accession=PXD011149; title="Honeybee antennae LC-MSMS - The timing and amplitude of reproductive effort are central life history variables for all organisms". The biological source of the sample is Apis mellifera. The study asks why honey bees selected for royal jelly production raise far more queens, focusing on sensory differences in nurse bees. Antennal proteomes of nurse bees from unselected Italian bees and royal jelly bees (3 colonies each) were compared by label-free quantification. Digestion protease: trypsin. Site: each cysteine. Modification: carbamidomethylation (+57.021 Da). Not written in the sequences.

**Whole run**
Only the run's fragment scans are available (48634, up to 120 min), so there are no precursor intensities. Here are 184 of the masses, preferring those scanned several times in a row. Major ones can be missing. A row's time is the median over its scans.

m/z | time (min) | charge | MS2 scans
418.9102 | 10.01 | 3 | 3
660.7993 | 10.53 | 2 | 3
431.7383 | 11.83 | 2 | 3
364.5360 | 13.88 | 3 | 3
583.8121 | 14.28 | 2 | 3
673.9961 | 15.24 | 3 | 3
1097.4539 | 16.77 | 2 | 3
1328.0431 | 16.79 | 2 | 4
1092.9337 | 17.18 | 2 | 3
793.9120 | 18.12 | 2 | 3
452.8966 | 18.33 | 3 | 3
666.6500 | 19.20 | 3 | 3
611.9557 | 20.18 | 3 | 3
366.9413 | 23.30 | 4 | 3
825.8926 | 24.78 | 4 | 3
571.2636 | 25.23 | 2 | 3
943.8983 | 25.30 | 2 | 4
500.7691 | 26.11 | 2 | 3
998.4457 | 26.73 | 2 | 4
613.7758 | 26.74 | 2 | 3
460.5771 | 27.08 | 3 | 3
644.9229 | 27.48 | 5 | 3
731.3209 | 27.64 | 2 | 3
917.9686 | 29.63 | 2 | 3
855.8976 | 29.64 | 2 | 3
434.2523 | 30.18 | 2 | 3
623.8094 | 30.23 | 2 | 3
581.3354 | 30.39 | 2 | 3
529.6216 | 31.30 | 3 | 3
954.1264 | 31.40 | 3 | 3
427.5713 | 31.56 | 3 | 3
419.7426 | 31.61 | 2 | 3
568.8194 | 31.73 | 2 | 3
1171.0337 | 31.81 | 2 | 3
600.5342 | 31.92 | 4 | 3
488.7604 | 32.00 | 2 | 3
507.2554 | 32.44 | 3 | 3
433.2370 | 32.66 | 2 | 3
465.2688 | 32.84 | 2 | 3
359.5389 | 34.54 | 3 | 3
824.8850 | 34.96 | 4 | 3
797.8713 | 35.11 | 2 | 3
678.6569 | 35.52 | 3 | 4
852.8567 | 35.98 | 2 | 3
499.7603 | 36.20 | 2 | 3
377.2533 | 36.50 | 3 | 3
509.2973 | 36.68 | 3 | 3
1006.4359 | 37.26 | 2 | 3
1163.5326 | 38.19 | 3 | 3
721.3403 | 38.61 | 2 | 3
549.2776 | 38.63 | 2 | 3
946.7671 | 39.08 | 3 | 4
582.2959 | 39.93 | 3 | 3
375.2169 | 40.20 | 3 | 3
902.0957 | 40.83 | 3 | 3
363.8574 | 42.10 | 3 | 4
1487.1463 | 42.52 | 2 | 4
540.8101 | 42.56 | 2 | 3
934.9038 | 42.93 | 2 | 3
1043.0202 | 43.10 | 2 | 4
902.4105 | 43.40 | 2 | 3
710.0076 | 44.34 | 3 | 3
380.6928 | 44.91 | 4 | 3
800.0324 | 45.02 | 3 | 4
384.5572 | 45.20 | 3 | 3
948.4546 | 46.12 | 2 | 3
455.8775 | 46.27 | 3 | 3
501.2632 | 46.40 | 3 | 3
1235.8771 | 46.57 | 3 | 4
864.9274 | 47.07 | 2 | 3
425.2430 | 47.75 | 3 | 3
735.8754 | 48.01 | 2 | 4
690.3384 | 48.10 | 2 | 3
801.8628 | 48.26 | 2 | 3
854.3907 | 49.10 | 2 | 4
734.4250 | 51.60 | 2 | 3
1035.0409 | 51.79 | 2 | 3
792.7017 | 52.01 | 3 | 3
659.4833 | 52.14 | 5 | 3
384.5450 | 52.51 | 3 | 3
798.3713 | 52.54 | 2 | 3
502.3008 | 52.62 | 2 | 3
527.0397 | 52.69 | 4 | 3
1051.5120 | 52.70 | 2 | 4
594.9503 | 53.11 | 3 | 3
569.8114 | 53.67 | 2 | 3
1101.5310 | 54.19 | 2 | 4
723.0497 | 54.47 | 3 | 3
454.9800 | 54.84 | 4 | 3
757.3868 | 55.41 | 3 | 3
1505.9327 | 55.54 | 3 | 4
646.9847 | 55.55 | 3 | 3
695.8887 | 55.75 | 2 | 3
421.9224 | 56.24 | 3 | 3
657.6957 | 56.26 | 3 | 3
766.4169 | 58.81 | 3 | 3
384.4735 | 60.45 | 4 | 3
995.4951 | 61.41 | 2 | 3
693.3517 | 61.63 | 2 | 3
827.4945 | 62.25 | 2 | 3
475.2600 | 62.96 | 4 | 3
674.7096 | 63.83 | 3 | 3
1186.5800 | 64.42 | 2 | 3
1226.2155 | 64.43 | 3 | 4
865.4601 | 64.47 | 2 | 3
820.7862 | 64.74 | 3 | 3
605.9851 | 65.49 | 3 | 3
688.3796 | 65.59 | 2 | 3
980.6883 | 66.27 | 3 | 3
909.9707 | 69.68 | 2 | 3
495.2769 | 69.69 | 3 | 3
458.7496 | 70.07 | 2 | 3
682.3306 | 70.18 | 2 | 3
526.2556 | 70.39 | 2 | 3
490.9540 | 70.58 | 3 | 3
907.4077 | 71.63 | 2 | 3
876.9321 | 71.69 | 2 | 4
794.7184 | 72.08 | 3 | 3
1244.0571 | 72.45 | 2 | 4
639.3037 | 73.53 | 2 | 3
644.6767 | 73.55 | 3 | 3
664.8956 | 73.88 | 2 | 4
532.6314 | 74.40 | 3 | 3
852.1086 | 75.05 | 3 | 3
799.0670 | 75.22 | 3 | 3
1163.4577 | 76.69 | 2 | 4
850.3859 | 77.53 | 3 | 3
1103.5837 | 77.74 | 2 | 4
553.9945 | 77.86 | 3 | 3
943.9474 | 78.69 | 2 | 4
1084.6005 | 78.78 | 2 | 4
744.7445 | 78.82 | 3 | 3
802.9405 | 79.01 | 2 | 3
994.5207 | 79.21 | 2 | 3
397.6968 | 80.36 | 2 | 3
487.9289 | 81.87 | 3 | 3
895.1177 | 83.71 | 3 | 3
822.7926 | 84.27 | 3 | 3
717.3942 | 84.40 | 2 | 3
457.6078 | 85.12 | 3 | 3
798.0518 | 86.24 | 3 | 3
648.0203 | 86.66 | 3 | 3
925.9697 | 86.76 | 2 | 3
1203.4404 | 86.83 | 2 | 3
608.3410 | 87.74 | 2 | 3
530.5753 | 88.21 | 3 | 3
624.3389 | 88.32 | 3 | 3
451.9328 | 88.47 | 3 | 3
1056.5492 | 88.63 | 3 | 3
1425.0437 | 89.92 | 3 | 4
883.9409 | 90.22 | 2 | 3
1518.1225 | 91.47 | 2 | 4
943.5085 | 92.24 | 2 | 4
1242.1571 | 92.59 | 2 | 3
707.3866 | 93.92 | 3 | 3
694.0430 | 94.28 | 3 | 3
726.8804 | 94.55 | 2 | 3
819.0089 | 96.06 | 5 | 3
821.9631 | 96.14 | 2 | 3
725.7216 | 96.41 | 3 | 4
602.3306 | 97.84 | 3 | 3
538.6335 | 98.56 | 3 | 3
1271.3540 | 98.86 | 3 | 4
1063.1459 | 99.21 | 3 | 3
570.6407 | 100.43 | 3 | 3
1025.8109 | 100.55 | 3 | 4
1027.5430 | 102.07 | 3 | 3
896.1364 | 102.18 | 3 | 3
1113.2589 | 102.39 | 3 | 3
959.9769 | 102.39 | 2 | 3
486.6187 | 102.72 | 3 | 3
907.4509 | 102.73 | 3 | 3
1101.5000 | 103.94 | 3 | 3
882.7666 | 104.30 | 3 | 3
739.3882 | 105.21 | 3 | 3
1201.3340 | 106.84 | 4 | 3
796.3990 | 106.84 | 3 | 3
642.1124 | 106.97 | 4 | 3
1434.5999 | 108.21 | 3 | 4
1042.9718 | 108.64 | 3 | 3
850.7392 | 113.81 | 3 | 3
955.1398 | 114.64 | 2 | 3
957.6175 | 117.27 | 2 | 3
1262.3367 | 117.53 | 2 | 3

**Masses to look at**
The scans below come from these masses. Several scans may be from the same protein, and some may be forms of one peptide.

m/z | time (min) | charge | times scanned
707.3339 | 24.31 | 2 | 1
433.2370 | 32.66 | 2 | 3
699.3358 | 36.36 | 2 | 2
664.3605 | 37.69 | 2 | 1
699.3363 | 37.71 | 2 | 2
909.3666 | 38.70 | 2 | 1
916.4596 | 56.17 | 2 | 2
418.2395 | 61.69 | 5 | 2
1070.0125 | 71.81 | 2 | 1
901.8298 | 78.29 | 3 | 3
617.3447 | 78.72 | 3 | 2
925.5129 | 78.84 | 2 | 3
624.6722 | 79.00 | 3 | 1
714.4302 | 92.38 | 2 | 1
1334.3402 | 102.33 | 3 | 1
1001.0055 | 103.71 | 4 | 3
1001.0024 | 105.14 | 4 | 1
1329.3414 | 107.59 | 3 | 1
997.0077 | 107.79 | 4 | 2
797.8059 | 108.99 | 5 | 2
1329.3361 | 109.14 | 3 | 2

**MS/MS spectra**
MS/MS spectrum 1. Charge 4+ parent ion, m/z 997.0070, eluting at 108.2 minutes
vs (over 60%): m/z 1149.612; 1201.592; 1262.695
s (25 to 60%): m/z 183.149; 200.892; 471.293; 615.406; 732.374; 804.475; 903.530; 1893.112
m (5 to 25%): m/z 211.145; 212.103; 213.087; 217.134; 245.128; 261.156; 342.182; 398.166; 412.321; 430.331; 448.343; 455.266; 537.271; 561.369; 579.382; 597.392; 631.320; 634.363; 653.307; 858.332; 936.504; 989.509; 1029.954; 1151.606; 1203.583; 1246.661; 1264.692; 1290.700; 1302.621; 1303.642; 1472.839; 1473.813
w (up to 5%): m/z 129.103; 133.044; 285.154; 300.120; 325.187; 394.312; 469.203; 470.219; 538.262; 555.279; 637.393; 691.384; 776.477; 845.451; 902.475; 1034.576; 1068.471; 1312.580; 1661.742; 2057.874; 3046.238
Peak annotations: y(1)-H2O = 129.103, imm(C(cam)) = 133.044, internal IP-CO = 183.149, internal IP = 211.145, internal PN = 212.103, internal PD = 213.087, internal PF-CO = 217.134, internal PF = 245.128, y(2) = 261.156, b(3) = 285.154, internal PDS = 300.120, internal LPN = 325.187, internal PFP = 342.182, internal PNAD = 398.166, internal PIPF = 455.266, internal PNADA = 469.203, y(4) = 471.293, y(5) = 631.320, b(6) = 634.363, b(7) = 691.384, y(6) = 732.374, a(8) = 776.477, b(8) = 804.475, y(7) = 845.451, y(8) = 902.475, b(9) = 903.530, y(9) = 989.509, y(19)++ = 1029.954, b(10) = 1034.576, b(11) = 1149.612, y(11) = 1201.592, b(12) = 1262.695, y(12) = 1302.621, b(14) = 1472.839, y(15) = 1661.742
Sequences that fit:
1. VNAIVHGIVMDIPIPFPLPNADACQTPDSGITCPLNK (confident)
Protein: NPC intracellular cholesterol transporter 2 homolog a (551922, A0A7M7TFS9)

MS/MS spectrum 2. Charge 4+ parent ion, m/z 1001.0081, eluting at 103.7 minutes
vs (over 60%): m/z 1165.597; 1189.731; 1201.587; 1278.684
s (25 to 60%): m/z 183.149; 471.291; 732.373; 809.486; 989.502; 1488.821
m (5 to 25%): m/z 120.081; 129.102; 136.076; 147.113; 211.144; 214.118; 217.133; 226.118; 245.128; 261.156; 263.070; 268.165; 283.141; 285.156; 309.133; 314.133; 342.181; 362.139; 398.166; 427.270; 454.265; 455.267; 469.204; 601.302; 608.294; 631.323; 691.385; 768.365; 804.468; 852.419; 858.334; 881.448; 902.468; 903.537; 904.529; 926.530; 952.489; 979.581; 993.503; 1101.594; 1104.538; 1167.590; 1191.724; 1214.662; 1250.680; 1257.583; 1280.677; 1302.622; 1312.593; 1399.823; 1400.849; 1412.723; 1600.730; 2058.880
Against scan 1, this peptide measures about 16.00 Da heavier. The peaks in common include scan 1's y(2), y(4), y(5), y(6), y(8), y(9), y(11) and y(12). Moved by the same mass: scan 1's b(11) to 1165.597, b(12) to 1278.684, b(14) to 1488.821.
Peak annotations: imm(F) = 120.081, y(1)-H2O = 129.102, y(1) = 147.113, internal IP-CO = 183.149, internal IP = 211.144, b(2) = 214.118, internal PF-CO = 217.133, internal PF = 245.128, y(2) = 261.156, internal M(+15.99)D = 263.070, internal PNA = 283.141, b(3) = 285.156, internal TPD = 314.133, internal PFP = 342.181, internal VM(+15.99)D = 362.139, internal PNAD = 398.166, y(4)-NH3 = 454.265, internal PIPF = 455.267, internal PNADA = 469.204, y(4) = 471.291, y(11)++ = 601.302, y(5) = 631.323, b(7) = 691.385, y(6) = 732.373, b(8) = 804.468, y(8) = 902.468, b(9) = 903.537, y(9) = 989.502, y(10) = 1104.538, b(11) = 1165.597, y(11) = 1201.587, b(12) = 1278.684, y(12) = 1302.622, b(14) = 1488.821
Sequences that fit:
1. VNAIVHGIVM(+15.99)DIPIPFPLPNADACQTPDSGITCPLNK (confident)
Protein: NPC intracellular cholesterol transporter 2 homolog a (551922, A0A7M7TFS9)

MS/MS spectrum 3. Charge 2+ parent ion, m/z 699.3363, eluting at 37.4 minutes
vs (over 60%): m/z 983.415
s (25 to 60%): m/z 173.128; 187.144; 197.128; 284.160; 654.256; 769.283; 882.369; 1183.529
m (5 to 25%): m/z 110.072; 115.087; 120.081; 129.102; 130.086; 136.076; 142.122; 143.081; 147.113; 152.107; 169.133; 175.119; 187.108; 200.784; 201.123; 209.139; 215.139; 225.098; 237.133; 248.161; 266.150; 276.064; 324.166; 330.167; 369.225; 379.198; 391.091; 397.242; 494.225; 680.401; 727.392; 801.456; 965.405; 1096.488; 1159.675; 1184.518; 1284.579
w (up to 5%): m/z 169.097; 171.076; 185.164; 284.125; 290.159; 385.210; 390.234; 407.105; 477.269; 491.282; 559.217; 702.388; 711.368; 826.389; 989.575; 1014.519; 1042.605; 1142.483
Peak annotations: y(1)-H2O = 129.102, y(1)-NH3 = 130.086, y(1) = 147.113, internal SI-CO = 173.128, a(2) = 187.144, b(2)-H2O = 197.128, internal SI = 201.123, b(2) = 215.139, y(2) = 248.161, internal DC = 276.064, b(3)-H2O = 284.160, internal TLD = 330.167, y(3) = 379.198, internal DCD = 391.091, b(4)-H2O = 397.242, internal CDM = 407.105, y(4) = 494.225, y(5) = 654.256, y(6) = 769.283, y(7) = 882.369, y(8)-H2O = 965.405, y(8) = 983.415, y(9) = 1096.488, y(10) = 1183.529, y(11) = 1284.579
Sequences that fit:
1. LTSITLDCDMTK (confident)
Protein: NPC intracellular cholesterol transporter 2 homolog a (551922, A0A7M7TFS9)

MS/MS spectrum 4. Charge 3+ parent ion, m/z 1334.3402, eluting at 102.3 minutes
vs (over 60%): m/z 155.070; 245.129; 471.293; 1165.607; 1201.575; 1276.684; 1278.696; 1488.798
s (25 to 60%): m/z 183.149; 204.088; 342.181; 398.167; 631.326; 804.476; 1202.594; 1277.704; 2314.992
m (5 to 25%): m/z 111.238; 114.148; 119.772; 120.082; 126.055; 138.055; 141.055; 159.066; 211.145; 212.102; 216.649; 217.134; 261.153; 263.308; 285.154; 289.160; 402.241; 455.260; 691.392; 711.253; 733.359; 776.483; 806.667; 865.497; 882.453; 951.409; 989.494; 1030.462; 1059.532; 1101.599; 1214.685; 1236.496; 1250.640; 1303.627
The same neutral mass as scan 2, at another charge. Recurring here: that scan's b(11), b(12), b(14), y(2), y(4), y(5), y(9) and y(11).
Peak annotations: imm(F) = 120.082, y(2) = 261.153, b(3) = 285.154, internal PFP = 342.181, internal PNAD = 398.167, y(4) = 471.293, y(5) = 631.326, b(7) = 691.392, a(8) = 776.483, b(8) = 804.476, y(9) = 989.494, b(11) = 1165.607, y(11) = 1201.575, b(12)-CH4SO = 1214.685, b(12) = 1278.696, b(14) = 1488.798
Sequences that fit:
1. VNAIVHGIVM(+15.99)DIPIPFPLPNADACQTPDSGITCPLNK (fairly confident)
Protein: NPC intracellular cholesterol transporter 2 homolog a (551922, A0A7M7TFS9)

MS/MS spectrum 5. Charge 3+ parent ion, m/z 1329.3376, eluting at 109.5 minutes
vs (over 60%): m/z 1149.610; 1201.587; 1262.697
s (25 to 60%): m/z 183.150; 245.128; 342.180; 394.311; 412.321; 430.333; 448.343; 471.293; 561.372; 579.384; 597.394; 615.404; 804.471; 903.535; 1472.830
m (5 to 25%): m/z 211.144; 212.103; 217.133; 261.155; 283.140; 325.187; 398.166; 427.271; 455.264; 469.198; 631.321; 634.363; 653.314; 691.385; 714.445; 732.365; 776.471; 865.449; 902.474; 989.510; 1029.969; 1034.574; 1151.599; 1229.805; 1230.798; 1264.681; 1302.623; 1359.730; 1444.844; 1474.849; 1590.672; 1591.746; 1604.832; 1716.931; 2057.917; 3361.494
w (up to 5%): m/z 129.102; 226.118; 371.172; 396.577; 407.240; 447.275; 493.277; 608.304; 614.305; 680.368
Peak annotations: y(1)-H2O = 129.102, internal IP-CO = 183.150, internal IP = 211.144, internal PN = 212.103, internal PF-CO = 217.133, internal PF = 245.128, y(2) = 261.155, internal PNA = 283.140, internal LPN = 325.187, internal PFP = 342.180, internal CPL = 371.172, internal PNAD = 398.166, internal IVHG = 407.240, internal PIPF = 455.264, y(4) = 471.293, internal PLPNA = 493.277, internal PLPNAD = 608.304, y(5)-NH3 = 614.305, y(5) = 631.321, b(6) = 634.363, b(13)++ = 680.368, b(7) = 691.385, y(6) = 732.365, a(8) = 776.471, b(8) = 804.471, y(8) = 902.474, b(9) = 903.535, y(9) = 989.510, y(19)++ = 1029.969, b(10) = 1034.574, b(11) = 1149.610, y(11) = 1201.587, b(12) = 1262.697, y(12) = 1302.623, b(13) = 1359.730, b(14) = 1472.830, b(16) = 1716.931
Sequences that fit:
1. VNAIVHGIVMDIPIPFPLPNADACQTPDSGITCPLNK via the M+1 peak (fairly confident)
2. VNAIVHGIVMDIPIPFPLPN(+0.98)ADACQTPDSGITCPLNK (doubtful)
Protein: NPC intracellular cholesterol transporter 2 homolog a (551922, A0A7M7TFS9)

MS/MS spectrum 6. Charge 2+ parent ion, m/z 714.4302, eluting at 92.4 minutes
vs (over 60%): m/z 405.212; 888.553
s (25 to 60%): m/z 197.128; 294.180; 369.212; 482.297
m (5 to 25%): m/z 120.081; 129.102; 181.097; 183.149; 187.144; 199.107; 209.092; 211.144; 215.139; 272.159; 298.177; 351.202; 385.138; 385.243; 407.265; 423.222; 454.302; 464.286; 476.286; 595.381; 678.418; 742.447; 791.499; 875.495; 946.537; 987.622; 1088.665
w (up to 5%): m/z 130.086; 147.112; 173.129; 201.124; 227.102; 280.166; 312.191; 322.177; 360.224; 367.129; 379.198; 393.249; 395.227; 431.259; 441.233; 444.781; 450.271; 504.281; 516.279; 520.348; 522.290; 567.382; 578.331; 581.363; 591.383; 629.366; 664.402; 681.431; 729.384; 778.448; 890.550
Peak annotations: imm(F) = 120.081, y(1)-H2O = 129.102, y(1)-NH3 = 130.086, y(1) = 147.112, internal TV-CO = 173.129, internal PL-CO = 183.149, internal LT-CO = 187.144, internal VP = 197.128, a(2) = 199.107, internal TV = 201.124, b(2)-H2O = 209.092, internal PL = 211.144, internal LT = 215.139, b(2) = 227.102, internal ISA = 272.159, internal TVP-H2O = 280.166, y(2) = 294.180, internal TVP = 298.177, a(3) = 312.191, b(3)-H2O = 322.177, internal PISA = 369.212, internal ISAL = 385.243, y(3) = 407.265, b(4)-H2O = 423.222, b(4) = 441.233, y(8)++ = 444.781, internal PISAL = 482.297, y(4) = 520.348, b(5)-H2O = 522.290, y(5) = 591.383, internal PISALI = 595.381, y(6) = 678.418, y(7) = 791.499, y(8) = 888.553, y(9) = 987.622, y(10) = 1088.665
Sequences that fit:
1. EPLTVPISALIFK (confident)
Protein: Enoyl-[acyl-carrier-protein] reductase, mitochondrial (LOC411662, A0A7M7R813)

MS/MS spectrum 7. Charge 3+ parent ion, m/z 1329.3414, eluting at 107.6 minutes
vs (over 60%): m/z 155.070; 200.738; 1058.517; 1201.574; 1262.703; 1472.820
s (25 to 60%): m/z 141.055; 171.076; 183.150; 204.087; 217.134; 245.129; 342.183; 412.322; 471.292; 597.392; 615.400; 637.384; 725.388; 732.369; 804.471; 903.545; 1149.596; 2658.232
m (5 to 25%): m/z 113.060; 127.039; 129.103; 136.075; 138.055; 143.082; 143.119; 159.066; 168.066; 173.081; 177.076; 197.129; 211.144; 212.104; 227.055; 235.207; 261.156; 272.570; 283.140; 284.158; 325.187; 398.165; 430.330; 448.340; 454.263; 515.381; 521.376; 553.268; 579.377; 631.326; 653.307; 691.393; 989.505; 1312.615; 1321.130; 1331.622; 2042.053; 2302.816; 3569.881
Peak annotations: y(1)-H2O = 129.103, y(2) = 261.156, internal PNA = 283.140, internal LPN = 325.187, internal PFP = 342.183, internal PNAD = 398.165, y(4)-NH3 = 454.263, y(4) = 471.292, y(5) = 631.326, b(7) = 691.393, y(6) = 732.369, b(8) = 804.471, b(9) = 903.545, y(9) = 989.505, b(11) = 1149.596, y(11) = 1201.574, b(12) = 1262.703, b(14) = 1472.820
Sequences that fit:
1. VNAIVHGIVMDIPIPFPLPNADACQTPDSGITCPLNK via the M+1 peak (fairly confident)
Protein: NPC intracellular cholesterol transporter 2 homolog a (551922, A0A7M7TFS9)

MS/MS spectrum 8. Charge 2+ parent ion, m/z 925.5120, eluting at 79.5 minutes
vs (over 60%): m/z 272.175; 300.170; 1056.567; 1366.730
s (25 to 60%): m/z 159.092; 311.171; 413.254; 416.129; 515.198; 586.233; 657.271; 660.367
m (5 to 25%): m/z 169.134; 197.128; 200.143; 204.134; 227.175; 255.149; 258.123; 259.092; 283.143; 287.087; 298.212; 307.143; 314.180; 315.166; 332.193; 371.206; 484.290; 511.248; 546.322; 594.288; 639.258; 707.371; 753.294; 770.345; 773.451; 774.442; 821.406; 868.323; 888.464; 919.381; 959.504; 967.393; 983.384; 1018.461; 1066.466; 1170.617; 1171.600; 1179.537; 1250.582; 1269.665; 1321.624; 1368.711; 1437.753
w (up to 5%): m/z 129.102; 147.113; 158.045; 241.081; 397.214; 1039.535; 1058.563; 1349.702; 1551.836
Peak annotations: y(1)-H2O = 129.102, y(1) = 147.113, imm(W) = 159.092, internal PV-CO = 169.134, internal PV = 197.128, y(2) = 204.134, internal LL = 227.175, a(2) = 272.175, internal LLA = 298.212, b(2) = 300.170, internal PVN = 311.171, y(3)-H2O = 314.180, y(3)-NH3 = 315.166, y(3) = 332.193, b(3) = 413.254, b(4) = 484.290, internal PADIN = 511.248, y(5) = 546.322, internal PVNPAD = 594.288, y(6) = 660.367, y(7) = 773.451, y(10)-NH3 = 1039.535, y(10) = 1056.567, y(11) = 1170.617, y(13)-NH3 = 1349.702, y(13) = 1366.730
Sequences that fit:
1. WLLAPVNPADINTIQGK (confident)
Protein: Enoyl-[acyl-carrier-protein] reductase, mitochondrial (LOC411662, A0A7M7R813)

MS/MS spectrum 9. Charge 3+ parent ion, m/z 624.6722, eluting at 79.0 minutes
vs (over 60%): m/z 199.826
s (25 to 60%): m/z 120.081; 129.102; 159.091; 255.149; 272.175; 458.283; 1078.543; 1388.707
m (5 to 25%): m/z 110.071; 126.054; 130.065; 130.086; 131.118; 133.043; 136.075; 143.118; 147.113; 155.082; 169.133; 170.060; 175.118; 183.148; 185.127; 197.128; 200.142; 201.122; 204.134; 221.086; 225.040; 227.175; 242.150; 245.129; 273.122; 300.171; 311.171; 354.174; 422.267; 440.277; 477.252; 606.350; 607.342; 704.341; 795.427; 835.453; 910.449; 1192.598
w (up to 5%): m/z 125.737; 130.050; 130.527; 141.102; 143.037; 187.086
Peak annotations: nothing assigned
Sequences that fit: no peptide assigned

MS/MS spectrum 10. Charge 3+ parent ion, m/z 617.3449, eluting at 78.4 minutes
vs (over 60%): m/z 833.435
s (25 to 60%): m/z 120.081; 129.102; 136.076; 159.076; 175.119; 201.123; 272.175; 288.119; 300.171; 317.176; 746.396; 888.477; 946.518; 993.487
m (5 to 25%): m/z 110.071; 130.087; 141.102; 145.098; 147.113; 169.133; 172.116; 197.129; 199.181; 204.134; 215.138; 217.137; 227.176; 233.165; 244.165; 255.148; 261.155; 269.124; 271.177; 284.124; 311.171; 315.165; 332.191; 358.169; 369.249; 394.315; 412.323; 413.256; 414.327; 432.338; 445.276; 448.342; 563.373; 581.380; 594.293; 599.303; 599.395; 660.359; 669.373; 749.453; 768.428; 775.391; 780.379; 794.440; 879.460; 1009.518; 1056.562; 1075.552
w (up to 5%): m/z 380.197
Same neutral mass as scan 8, in a different charge state. Recurring here: scan 8's b(2), b(3), y(1), y(2), y(3), y(6) and y(10).
Peak annotations: y(1)-H2O = 129.102, y(1)-NH3 = 130.087, y(1) = 147.113, y(2) = 204.134, a(2) = 272.175, b(2) = 300.171, y(3)-NH3 = 315.165, y(3) = 332.191, b(3) = 413.256, y(4) = 445.276, y(6) = 660.359, b(7) = 794.440, y(8) = 888.477, y(10) = 1056.562
Sequences that fit:
1. WLLAPVNPADINTIQGK (confident)
Protein: Enoyl-[acyl-carrier-protein] reductase, mitochondrial (LOC411662, A0A7M7R813)

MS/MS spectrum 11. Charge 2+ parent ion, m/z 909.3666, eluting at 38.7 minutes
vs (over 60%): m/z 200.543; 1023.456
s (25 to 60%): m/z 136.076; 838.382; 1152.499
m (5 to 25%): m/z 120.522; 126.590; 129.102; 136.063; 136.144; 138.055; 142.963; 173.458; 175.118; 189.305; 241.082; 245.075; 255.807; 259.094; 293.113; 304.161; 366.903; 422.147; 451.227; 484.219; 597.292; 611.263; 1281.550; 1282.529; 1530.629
Peak annotations: imm(Y) = 136.076, y(1) = 175.118, b(2) = 245.075, internal YE = 293.113, y(2) = 304.161, y(3) = 451.227, y(4) = 611.263, y(6) = 838.382, y(8) = 1023.456, y(9) = 1152.499, y(10) = 1281.550
Sequences that fit:
1. EDYEEEGQNLCFER (confident)
Protein: Actin-related protein 6 (LOC409765, A0A7M7R5Q0)

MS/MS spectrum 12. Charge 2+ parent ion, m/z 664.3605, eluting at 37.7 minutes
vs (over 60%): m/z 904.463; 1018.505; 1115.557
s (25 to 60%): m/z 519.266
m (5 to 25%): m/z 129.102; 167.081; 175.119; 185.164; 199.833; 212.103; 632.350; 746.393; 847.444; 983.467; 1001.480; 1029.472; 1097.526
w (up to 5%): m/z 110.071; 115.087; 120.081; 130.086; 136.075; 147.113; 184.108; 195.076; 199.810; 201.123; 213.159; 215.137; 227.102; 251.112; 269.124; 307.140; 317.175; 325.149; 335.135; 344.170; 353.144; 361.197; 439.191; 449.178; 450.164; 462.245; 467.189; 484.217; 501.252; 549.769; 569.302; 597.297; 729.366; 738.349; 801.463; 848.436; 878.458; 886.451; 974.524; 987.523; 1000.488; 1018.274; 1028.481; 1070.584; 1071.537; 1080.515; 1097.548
Peak annotations: y(1) = 175.119, internal PN-CO = 184.108, a(2) = 185.164, internal PN = 212.103, b(2) = 213.159, internal PNG = 269.124, y(2)-NH3 = 344.170, y(2) = 361.197, y(3) = 462.245, internal PNGTN = 484.217, y(4)-H2O = 501.252, y(4) = 519.266, y(10)-NH3++ = 549.769, internal PNGTNL = 597.297, y(5) = 632.350, y(6)-NH3 = 729.366, y(6) = 746.393, y(7) = 847.444, y(8)-H2O = 886.451, y(8) = 904.463, y(9)-H2O = 1000.488, y(9)-NH3 = 1001.480, y(9) = 1018.505, y(10)-H2O = 1097.548, y(10) = 1115.557
Sequences that fit:
1. VIPNGTNLGTWR (confident)
Protein: Enoyl-[acyl-carrier-protein] reductase, mitochondrial (LOC411662, A0A7M7R813)

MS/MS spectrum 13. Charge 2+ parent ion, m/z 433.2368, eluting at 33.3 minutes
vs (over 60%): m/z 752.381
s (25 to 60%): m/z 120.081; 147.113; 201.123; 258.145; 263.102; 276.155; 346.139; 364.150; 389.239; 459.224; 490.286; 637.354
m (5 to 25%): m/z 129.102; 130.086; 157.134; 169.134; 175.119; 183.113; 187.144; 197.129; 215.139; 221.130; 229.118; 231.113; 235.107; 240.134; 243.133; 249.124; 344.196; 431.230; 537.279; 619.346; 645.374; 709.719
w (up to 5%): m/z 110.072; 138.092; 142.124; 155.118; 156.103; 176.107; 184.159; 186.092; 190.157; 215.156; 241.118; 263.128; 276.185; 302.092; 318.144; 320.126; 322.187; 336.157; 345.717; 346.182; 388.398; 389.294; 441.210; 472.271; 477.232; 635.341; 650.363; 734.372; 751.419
Peak annotations: imm(F) = 120.081, y(1)-H2O = 129.102, y(1)-NH3 = 130.086, y(1) = 147.113, internal TL-CO = 187.144, internal TL-H2O = 197.129, a(2) = 201.123, internal TL = 215.139, internal FT-CO = 221.130, b(2) = 229.118, internal FT-H2O = 231.113, internal DF-CO = 235.107, internal LE = 243.133, internal FT = 249.124, y(2)-H2O = 258.145, internal DF = 263.102, y(2) = 276.155, internal DFT-H2O = 346.139, internal DFT = 364.150, y(3) = 389.239, b(4)-H2O = 459.224, y(4)-H2O = 472.271, b(4) = 477.232, y(4) = 490.286, y(5)-H2O = 619.346, y(5) = 637.354, y(6)-H2O = 734.372, y(6) = 752.381
Sequences that fit:
1. IDFTLEK (confident)
Protein: NPC intracellular cholesterol transporter 2 homolog a (551922, A0A7M7TFS9)

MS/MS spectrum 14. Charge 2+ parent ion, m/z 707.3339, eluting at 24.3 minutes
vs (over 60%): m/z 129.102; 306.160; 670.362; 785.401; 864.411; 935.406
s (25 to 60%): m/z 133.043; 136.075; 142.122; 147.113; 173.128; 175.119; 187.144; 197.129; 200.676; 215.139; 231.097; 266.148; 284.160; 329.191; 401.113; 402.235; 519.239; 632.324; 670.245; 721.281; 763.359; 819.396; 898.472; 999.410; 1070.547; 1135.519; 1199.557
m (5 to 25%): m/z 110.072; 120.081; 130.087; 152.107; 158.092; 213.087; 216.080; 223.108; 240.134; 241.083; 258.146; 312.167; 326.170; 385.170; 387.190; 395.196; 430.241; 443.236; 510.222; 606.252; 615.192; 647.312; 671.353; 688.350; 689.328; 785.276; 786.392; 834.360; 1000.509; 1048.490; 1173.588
Against scan 3, this peptide measures about 16.00 Da heavier. Shared peaks include that scan's b(2) and y(1). Moved by the same mass: that scan's y(3) to 395.196, y(4) to 510.222, y(6) to 785.276, y(8) to 999.410.
Peak annotations: y(1)-H2O = 129.102, y(1)-NH3 = 130.087, imm(C(cam)) = 133.043, y(1) = 147.113, a(2) = 187.144, b(2)-H2O = 197.129, b(2) = 215.139, b(3)-H2O = 284.160, y(3) = 395.196, y(4) = 510.222, y(5)-CH4SO = 606.252, y(6)-CH4SO = 721.281, y(6) = 785.276, y(7)-CH4SO = 834.360, y(8)-CH4SO = 935.406, y(8) = 999.410, y(9)-CH4SO = 1048.490
Sequences that fit:
1. LTSITLDCDM(+15.99)TK (confident)
Protein: NPC intracellular cholesterol transporter 2 homolog a (551922, A0A7M7TFS9)

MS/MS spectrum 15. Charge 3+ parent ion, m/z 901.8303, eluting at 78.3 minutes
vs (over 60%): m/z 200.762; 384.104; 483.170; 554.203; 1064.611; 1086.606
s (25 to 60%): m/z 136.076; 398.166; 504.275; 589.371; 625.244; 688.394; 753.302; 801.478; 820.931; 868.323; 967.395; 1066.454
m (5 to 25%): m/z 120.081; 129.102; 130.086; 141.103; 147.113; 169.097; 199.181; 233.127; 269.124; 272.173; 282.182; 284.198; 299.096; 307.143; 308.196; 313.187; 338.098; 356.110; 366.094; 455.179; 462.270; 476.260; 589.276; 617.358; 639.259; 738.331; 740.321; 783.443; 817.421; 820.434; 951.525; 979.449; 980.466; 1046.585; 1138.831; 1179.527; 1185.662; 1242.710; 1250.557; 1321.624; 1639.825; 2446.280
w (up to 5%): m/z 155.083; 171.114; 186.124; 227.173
Peak annotations: y(1)-H2O = 129.102, y(1)-NH3 = 130.086, imm(Y) = 136.076, y(1) = 147.113, a(2) = 233.127, internal PGN = 269.124, internal LPA = 282.182, internal VIA = 284.198, internal PPL = 308.196, internal PSK = 313.187, internal PGNE = 398.166, b(9)++ = 476.260, y(5) = 504.275, internal PPLPAI = 589.371, y(6) = 617.358, y(7) = 688.394, b(7) = 783.443, y(8) = 801.478, y(17)++ = 820.434, b(9) = 951.525, b(10)-H2O = 1046.585, b(10) = 1064.611, y(11) = 1086.606, y(12) = 1185.662, y(13) = 1242.710
Sequences that fit:
1. YPSKPPLPAIPGNEGVGEVIAIGSNVK (fairly confident)
Protein: Enoyl-[acyl-carrier-protein] reductase, mitochondrial (LOC411662, A0A7M7R813)

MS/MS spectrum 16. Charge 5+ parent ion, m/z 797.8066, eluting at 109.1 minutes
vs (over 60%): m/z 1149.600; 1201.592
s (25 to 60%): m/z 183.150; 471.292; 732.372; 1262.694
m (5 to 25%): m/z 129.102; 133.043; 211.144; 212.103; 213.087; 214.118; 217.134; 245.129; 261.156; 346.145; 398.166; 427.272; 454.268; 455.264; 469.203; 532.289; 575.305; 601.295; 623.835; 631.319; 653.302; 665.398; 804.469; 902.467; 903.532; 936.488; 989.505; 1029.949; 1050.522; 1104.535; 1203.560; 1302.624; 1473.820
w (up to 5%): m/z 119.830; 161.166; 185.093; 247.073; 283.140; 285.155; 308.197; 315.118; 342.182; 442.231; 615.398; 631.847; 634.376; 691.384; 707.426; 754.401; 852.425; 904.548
The same neutral mass as scan 1, at another charge. Shared peaks include that scan's y(4), y(5), y(6), y(8), y(9), y(11), y(12) and y(19)++.
Peak annotations: y(1)-H2O = 129.102, imm(C(cam)) = 133.043, internal IP-CO = 183.150, internal PD-CO = 185.093, internal IP = 211.144, internal PN = 212.103, internal PD = 213.087, b(2) = 214.118, internal PF-CO = 217.134, internal PF = 245.129, internal MD = 247.073, y(2) = 261.156, internal PNA = 283.140, b(3) = 285.155, internal PIP = 308.197, internal PFP = 342.182, internal VMD = 346.145, internal PNAD = 398.166, y(4)-NH3 = 454.268, internal PIPF = 455.264, internal PNADA = 469.203, y(4) = 471.292, b(11)++ = 575.305, y(11)++ = 601.295, y(5) = 631.319, b(12)++ = 631.847, b(6) = 634.376, internal PIPFPL = 665.398, b(7) = 691.384, y(6) = 732.372, b(8) = 804.469, y(8) = 902.467, b(9) = 903.532, y(9) = 989.505, y(19)++ = 1029.949, y(10) = 1104.535, b(11) = 1149.600, y(11) = 1201.592, b(12) = 1262.694, y(12) = 1302.624
Sequences that fit:
1. VNAIVHGIVMDIPIPFPLPNADACQTPDSGITCPLNK (confident)
Protein: NPC intracellular cholesterol transporter 2 homolog a (551922, A0A7M7TFS9)

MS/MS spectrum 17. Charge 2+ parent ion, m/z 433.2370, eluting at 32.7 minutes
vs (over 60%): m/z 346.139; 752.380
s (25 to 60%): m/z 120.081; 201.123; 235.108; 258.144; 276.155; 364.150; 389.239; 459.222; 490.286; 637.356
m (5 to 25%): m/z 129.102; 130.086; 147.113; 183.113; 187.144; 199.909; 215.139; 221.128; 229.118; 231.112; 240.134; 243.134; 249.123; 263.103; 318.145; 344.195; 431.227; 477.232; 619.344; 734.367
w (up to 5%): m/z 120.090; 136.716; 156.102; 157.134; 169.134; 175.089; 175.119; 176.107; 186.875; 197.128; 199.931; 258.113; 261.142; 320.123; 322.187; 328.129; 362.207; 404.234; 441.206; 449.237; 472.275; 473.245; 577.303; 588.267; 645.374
Same precursor as scan 13. The peaks in common include scan 13's b(2), b(4), y(1), y(2), y(3), y(4), y(5) and y(6).
Peak annotations: imm(F) = 120.081, y(1)-H2O = 129.102, y(1)-NH3 = 130.086, y(1) = 147.113, internal TL-CO = 187.144, internal TL-H2O = 197.128, a(2) = 201.123, internal TL = 215.139, internal FT-CO = 221.128, b(2) = 229.118, internal FT-H2O = 231.112, internal DF-CO = 235.108, internal LE = 243.134, internal FT = 249.123, y(2)-H2O = 258.144, internal DF = 263.103, y(2) = 276.155, internal FTL-H2O = 344.195, internal DFT-H2O = 346.139, internal FTL = 362.207, internal DFT = 364.150, y(3) = 389.239, a(4) = 449.237, b(4)-H2O = 459.222, y(4)-H2O = 472.275, b(4) = 477.232, y(4) = 490.286, y(5)-H2O = 619.344, y(5) = 637.356, y(6)-H2O = 734.367, y(6) = 752.380
Sequences that fit:
1. IDFTLEK (confident)
Protein: NPC intracellular cholesterol transporter 2 homolog a (551922, A0A7M7TFS9)

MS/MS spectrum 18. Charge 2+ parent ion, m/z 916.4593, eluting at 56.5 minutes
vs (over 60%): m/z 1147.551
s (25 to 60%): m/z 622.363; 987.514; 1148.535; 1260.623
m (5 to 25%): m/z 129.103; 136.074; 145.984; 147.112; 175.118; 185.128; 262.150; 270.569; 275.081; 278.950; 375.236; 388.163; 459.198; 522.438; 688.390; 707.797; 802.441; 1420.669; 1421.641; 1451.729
Peak annotations: y(1) = 175.118, b(2) = 185.128, y(2) = 262.150, internal NC = 275.081, y(3) = 375.236, internal LNC = 388.163, internal ALNC = 459.198, y(6) = 688.390, y(7) = 802.441, y(9) = 987.514, y(10) = 1147.551, y(11) = 1260.623, y(12) = 1420.669
Sequences that fit:
1. LALNCICGQNALEISR (confident)
Protein: Enoyl-[acyl-carrier-protein] reductase, mitochondrial (LOC411662, A0A7M7R813)

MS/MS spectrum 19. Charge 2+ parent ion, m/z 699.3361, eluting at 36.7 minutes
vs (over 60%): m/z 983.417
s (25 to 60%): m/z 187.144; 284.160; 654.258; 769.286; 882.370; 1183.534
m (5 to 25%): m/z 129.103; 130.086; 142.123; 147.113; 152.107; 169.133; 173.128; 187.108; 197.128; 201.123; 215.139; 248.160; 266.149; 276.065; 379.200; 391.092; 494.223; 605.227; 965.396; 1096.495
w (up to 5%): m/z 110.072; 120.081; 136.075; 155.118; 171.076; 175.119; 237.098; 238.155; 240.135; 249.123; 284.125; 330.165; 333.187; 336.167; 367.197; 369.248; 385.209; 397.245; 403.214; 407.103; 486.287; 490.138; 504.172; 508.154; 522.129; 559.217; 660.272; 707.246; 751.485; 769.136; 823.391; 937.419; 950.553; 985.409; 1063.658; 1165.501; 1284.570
The same precursor as scan 3. Recurring here: that scan's y(4), y(5), y(6), y(7), y(8), y(9), y(10) and y(11).
Peak annotations: y(1)-H2O = 129.103, y(1)-NH3 = 130.086, y(1) = 147.113, internal SI-CO = 173.128, a(2) = 187.144, b(2)-H2O = 197.128, internal SI = 201.123, b(2) = 215.139, y(2) = 248.160, internal DC = 276.065, b(3)-H2O = 284.160, internal TLD = 330.165, y(3) = 379.200, internal DCD = 391.092, b(4)-H2O = 397.245, internal CDM = 407.103, y(4) = 494.223, internal LDCD = 504.172, internal CDMT = 508.154, internal DCDM = 522.129, y(5) = 654.258, y(6) = 769.286, y(7) = 882.370, y(8) = 983.417, y(9) = 1096.495, y(10) = 1183.534, y(11) = 1284.570
Sequences that fit:
1. LTSITLDCDMTK (confident)
Protein: NPC intracellular cholesterol transporter 2 homolog a (551922, A0A7M7TFS9)

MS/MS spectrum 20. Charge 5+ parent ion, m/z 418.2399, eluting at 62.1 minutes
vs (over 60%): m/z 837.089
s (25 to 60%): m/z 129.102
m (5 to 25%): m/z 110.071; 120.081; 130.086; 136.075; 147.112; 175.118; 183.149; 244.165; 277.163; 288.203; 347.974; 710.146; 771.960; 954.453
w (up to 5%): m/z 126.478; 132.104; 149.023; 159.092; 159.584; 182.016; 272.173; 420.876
Peak annotations: nothing assigned
Sequences that fit: unknown

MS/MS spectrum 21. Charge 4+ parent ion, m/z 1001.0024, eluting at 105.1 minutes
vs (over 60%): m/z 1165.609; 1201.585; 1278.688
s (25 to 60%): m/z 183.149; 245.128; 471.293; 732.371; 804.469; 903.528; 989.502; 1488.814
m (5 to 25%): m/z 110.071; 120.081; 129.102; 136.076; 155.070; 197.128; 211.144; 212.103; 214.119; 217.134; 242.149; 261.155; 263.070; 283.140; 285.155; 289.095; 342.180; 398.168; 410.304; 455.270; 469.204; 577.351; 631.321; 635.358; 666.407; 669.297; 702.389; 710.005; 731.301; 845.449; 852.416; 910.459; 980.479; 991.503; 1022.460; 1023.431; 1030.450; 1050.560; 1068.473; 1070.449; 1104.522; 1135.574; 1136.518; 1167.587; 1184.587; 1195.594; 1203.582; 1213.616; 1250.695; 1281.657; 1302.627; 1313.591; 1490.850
Same neutral mass as scan 4, at another charge, but 3 min later. The peaks in common include that scan's b(11), b(12), b(14), y(2), y(4), y(5), y(9) and y(11).
Peak annotations: imm(H) = 110.071, imm(F) = 120.081, y(1)-H2O = 129.102, internal IP-CO = 183.149, internal IP = 211.144, internal PN = 212.103, b(2) = 214.119, internal PF-CO = 217.134, internal PF = 245.128, y(2) = 261.155, internal M(+15.99)D = 263.070, internal PNA = 283.140, b(3) = 285.155, internal CQ = 289.095, internal PFP = 342.180, internal PNAD = 398.168, internal PNADA = 469.204, y(4) = 471.293, y(5) = 631.321, y(6) = 732.371, b(8) = 804.469, y(7) = 845.449, b(9) = 903.528, y(9) = 989.502, b(10) = 1050.560, y(10) = 1104.522, b(11) = 1165.609, y(11) = 1201.585, a(12) = 1250.695, b(12) = 1278.688, y(12) = 1302.627, b(14) = 1488.814
Sequences that fit:
1. VNAIVHGIVM(+15.99)DIPIPFPLPNADACQTPDSGITCPLNK (fairly confident)
Protein: NPC intracellular cholesterol transporter 2 homolog a (551922, A0A7M7TFS9)

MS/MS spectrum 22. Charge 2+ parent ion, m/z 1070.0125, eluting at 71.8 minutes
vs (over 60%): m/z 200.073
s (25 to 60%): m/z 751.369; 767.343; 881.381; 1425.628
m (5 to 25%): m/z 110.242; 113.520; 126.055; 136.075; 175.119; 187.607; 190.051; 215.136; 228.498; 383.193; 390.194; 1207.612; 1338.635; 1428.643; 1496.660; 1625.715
Peak annotations: imm(Y) = 136.075, y(1) = 175.119, a(2) = 215.136, b(4)-H2O = 383.193, y(6) = 767.343, y(7) = 881.381, y(10) = 1207.612, y(11) = 1338.635, y(14) = 1625.715
Sequences that fit:
1. EIGTIEASMLNVNPCTAYR (fairly confident)
Protein: Enoyl-[acyl-carrier-protein] reductase, mitochondrial (LOC411662, A0A7M7R813)

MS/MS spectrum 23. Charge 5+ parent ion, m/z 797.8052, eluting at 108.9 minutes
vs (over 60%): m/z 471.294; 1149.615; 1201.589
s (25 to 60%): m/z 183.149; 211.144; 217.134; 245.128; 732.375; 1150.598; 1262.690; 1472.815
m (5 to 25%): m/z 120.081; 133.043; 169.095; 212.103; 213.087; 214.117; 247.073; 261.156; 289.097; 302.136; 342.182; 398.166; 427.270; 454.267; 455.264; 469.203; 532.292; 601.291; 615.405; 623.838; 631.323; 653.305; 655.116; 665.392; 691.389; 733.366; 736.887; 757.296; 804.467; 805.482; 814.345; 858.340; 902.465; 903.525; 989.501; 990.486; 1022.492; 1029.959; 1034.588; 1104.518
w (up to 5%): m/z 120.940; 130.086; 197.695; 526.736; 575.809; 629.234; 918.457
The same precursor as scan 16 and at about the same time. Recurring here: scan 16's y(5), y(6), y(8), y(9), y(10), y(11), y(11)++ and y(19)++.
Peak annotations: imm(F) = 120.081, y(1)-NH3 = 130.086, imm(C(cam)) = 133.043, internal IP-CO = 183.149, internal IP = 211.144, internal PN = 212.103, internal PD = 213.087, b(2) = 214.117, internal PF-CO = 217.134, internal PF = 245.128, internal MD = 247.073, y(2) = 261.156, internal CQ = 289.097, internal PFP = 342.182, internal PNAD = 398.166, y(4)-NH3 = 454.267, internal PIPF = 455.264, internal PNADA = 469.203, y(4) = 471.294, y(11)++ = 601.291, internal PNADAC = 629.234, y(5) = 631.323, b(7) = 691.389, y(6) = 732.375, b(8) = 804.467, y(8) = 902.465, b(9) = 903.525, y(9) = 989.501, y(19)++ = 1029.959, b(10) = 1034.588, y(10) = 1104.518, b(11) = 1149.615, y(11) = 1201.589, b(12) = 1262.690, b(14) = 1472.815
Sequences that fit:
1. VNAIVHGIVMDIPIPFPLPNADACQTPDSGITCPLNK (fairly confident)
Protein: NPC intracellular cholesterol transporter 2 homolog a (551922, A0A7M7TFS9)

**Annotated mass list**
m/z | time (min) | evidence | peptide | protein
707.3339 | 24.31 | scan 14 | LTSITLDCDM(+15.99)TK | NPC intracellular cholesterol transporter 2 homolog a (A0A7M7TFS9)
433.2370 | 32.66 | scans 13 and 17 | IDFTLEK | NPC intracellular cholesterol transporter 2 homolog a (A0A7M7TFS9)
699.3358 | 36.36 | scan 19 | LTSITLDCDMTK | NPC intracellular cholesterol transporter 2 homolog a (A0A7M7TFS9)
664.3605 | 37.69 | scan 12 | VIPNGTNLGTWR | Enoyl-[acyl-carrier-protein] reductase, mitochondrial (A0A7M7R813)
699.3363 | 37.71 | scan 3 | LTSITLDCDMTK | NPC intracellular cholesterol transporter 2 homolog a (A0A7M7TFS9)
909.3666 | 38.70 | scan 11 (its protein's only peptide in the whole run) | EDYEEEGQNLCFER | Actin-related protein 6 (A0A7M7R5Q0) (rests on one peptide)
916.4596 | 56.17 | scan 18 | LALNCICGQNALEISR | Enoyl-[acyl-carrier-protein] reductase, mitochondrial (A0A7M7R813)
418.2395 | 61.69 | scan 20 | unlabelled | -
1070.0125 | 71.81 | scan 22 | EIGTIEASMLNVNPCTAYR | Enoyl-[acyl-carrier-protein] reductase, mitochondrial (A0A7M7R813)
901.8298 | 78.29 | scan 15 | YPSKPPLPAIPGNEGVGEVIAIGSNVK | Enoyl-[acyl-carrier-protein] reductase, mitochondrial (A0A7M7R813)
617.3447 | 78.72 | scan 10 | WLLAPVNPADINTIQGK | Enoyl-[acyl-carrier-protein] reductase, mitochondrial (A0A7M7R813)
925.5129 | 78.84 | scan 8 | WLLAPVNPADINTIQGK | Enoyl-[acyl-carrier-protein] reductase, mitochondrial (A0A7M7R813)
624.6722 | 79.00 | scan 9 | unlabelled | -
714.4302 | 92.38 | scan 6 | EPLTVPISALIFK | Enoyl-[acyl-carrier-protein] reductase, mitochondrial (A0A7M7R813)
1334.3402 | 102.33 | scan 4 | VNAIVHGIVM(+15.99)DIPIPFPLPNADACQTPDSGITCPLNK | NPC intracellular cholesterol transporter 2 homolog a (A0A7M7TFS9)
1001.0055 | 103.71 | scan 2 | VNAIVHGIVM(+15.99)DIPIPFPLPNADACQTPDSGITCPLNK | NPC intracellular cholesterol transporter 2 homolog a (A0A7M7TFS9)
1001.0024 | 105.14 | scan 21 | VNAIVHGIVM(+15.99)DIPIPFPLPNADACQTPDSGITCPLNK | NPC intracellular cholesterol transporter 2 homolog a (A0A7M7TFS9)
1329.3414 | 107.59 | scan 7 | VNAIVHGIVMDIPIPFPLPNADACQTPDSGITCPLNK via the M+1 peak | NPC intracellular cholesterol transporter 2 homolog a (A0A7M7TFS9)
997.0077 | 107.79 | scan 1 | VNAIVHGIVMDIPIPFPLPNADACQTPDSGITCPLNK | NPC intracellular cholesterol transporter 2 homolog a (A0A7M7TFS9)
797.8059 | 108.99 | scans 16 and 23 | VNAIVHGIVMDIPIPFPLPNADACQTPDSGITCPLNK | NPC intracellular cholesterol transporter 2 homolog a (A0A7M7TFS9)
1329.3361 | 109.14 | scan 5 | VNAIVHGIVMDIPIPFPLPNADACQTPDSGITCPLNK via the M+1 peak | NPC intracellular cholesterol transporter 2 homolog a (A0A7M7TFS9)

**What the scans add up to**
- Scans 1, 2, 3, 4, 5, 7, 13, 14, 16, 17, 19, 21 and 23: 3 peptides of NPC intracellular cholesterol transporter 2 homolog a (551922, A0A7M7TFS9). These scans cover residues 34-45, 60-66 and 71-107 of its 152 residues.
- Scans 6, 8, 10, 12, 15, 18 and 22: 6 peptides of Enoyl-[acyl-carrier-protein] reductase, mitochondrial (LOC411662, A0A7M7R813). These scans cover residues 69-112, 120-131, 147-165, 250-265 and 282-294 of its 370 residues.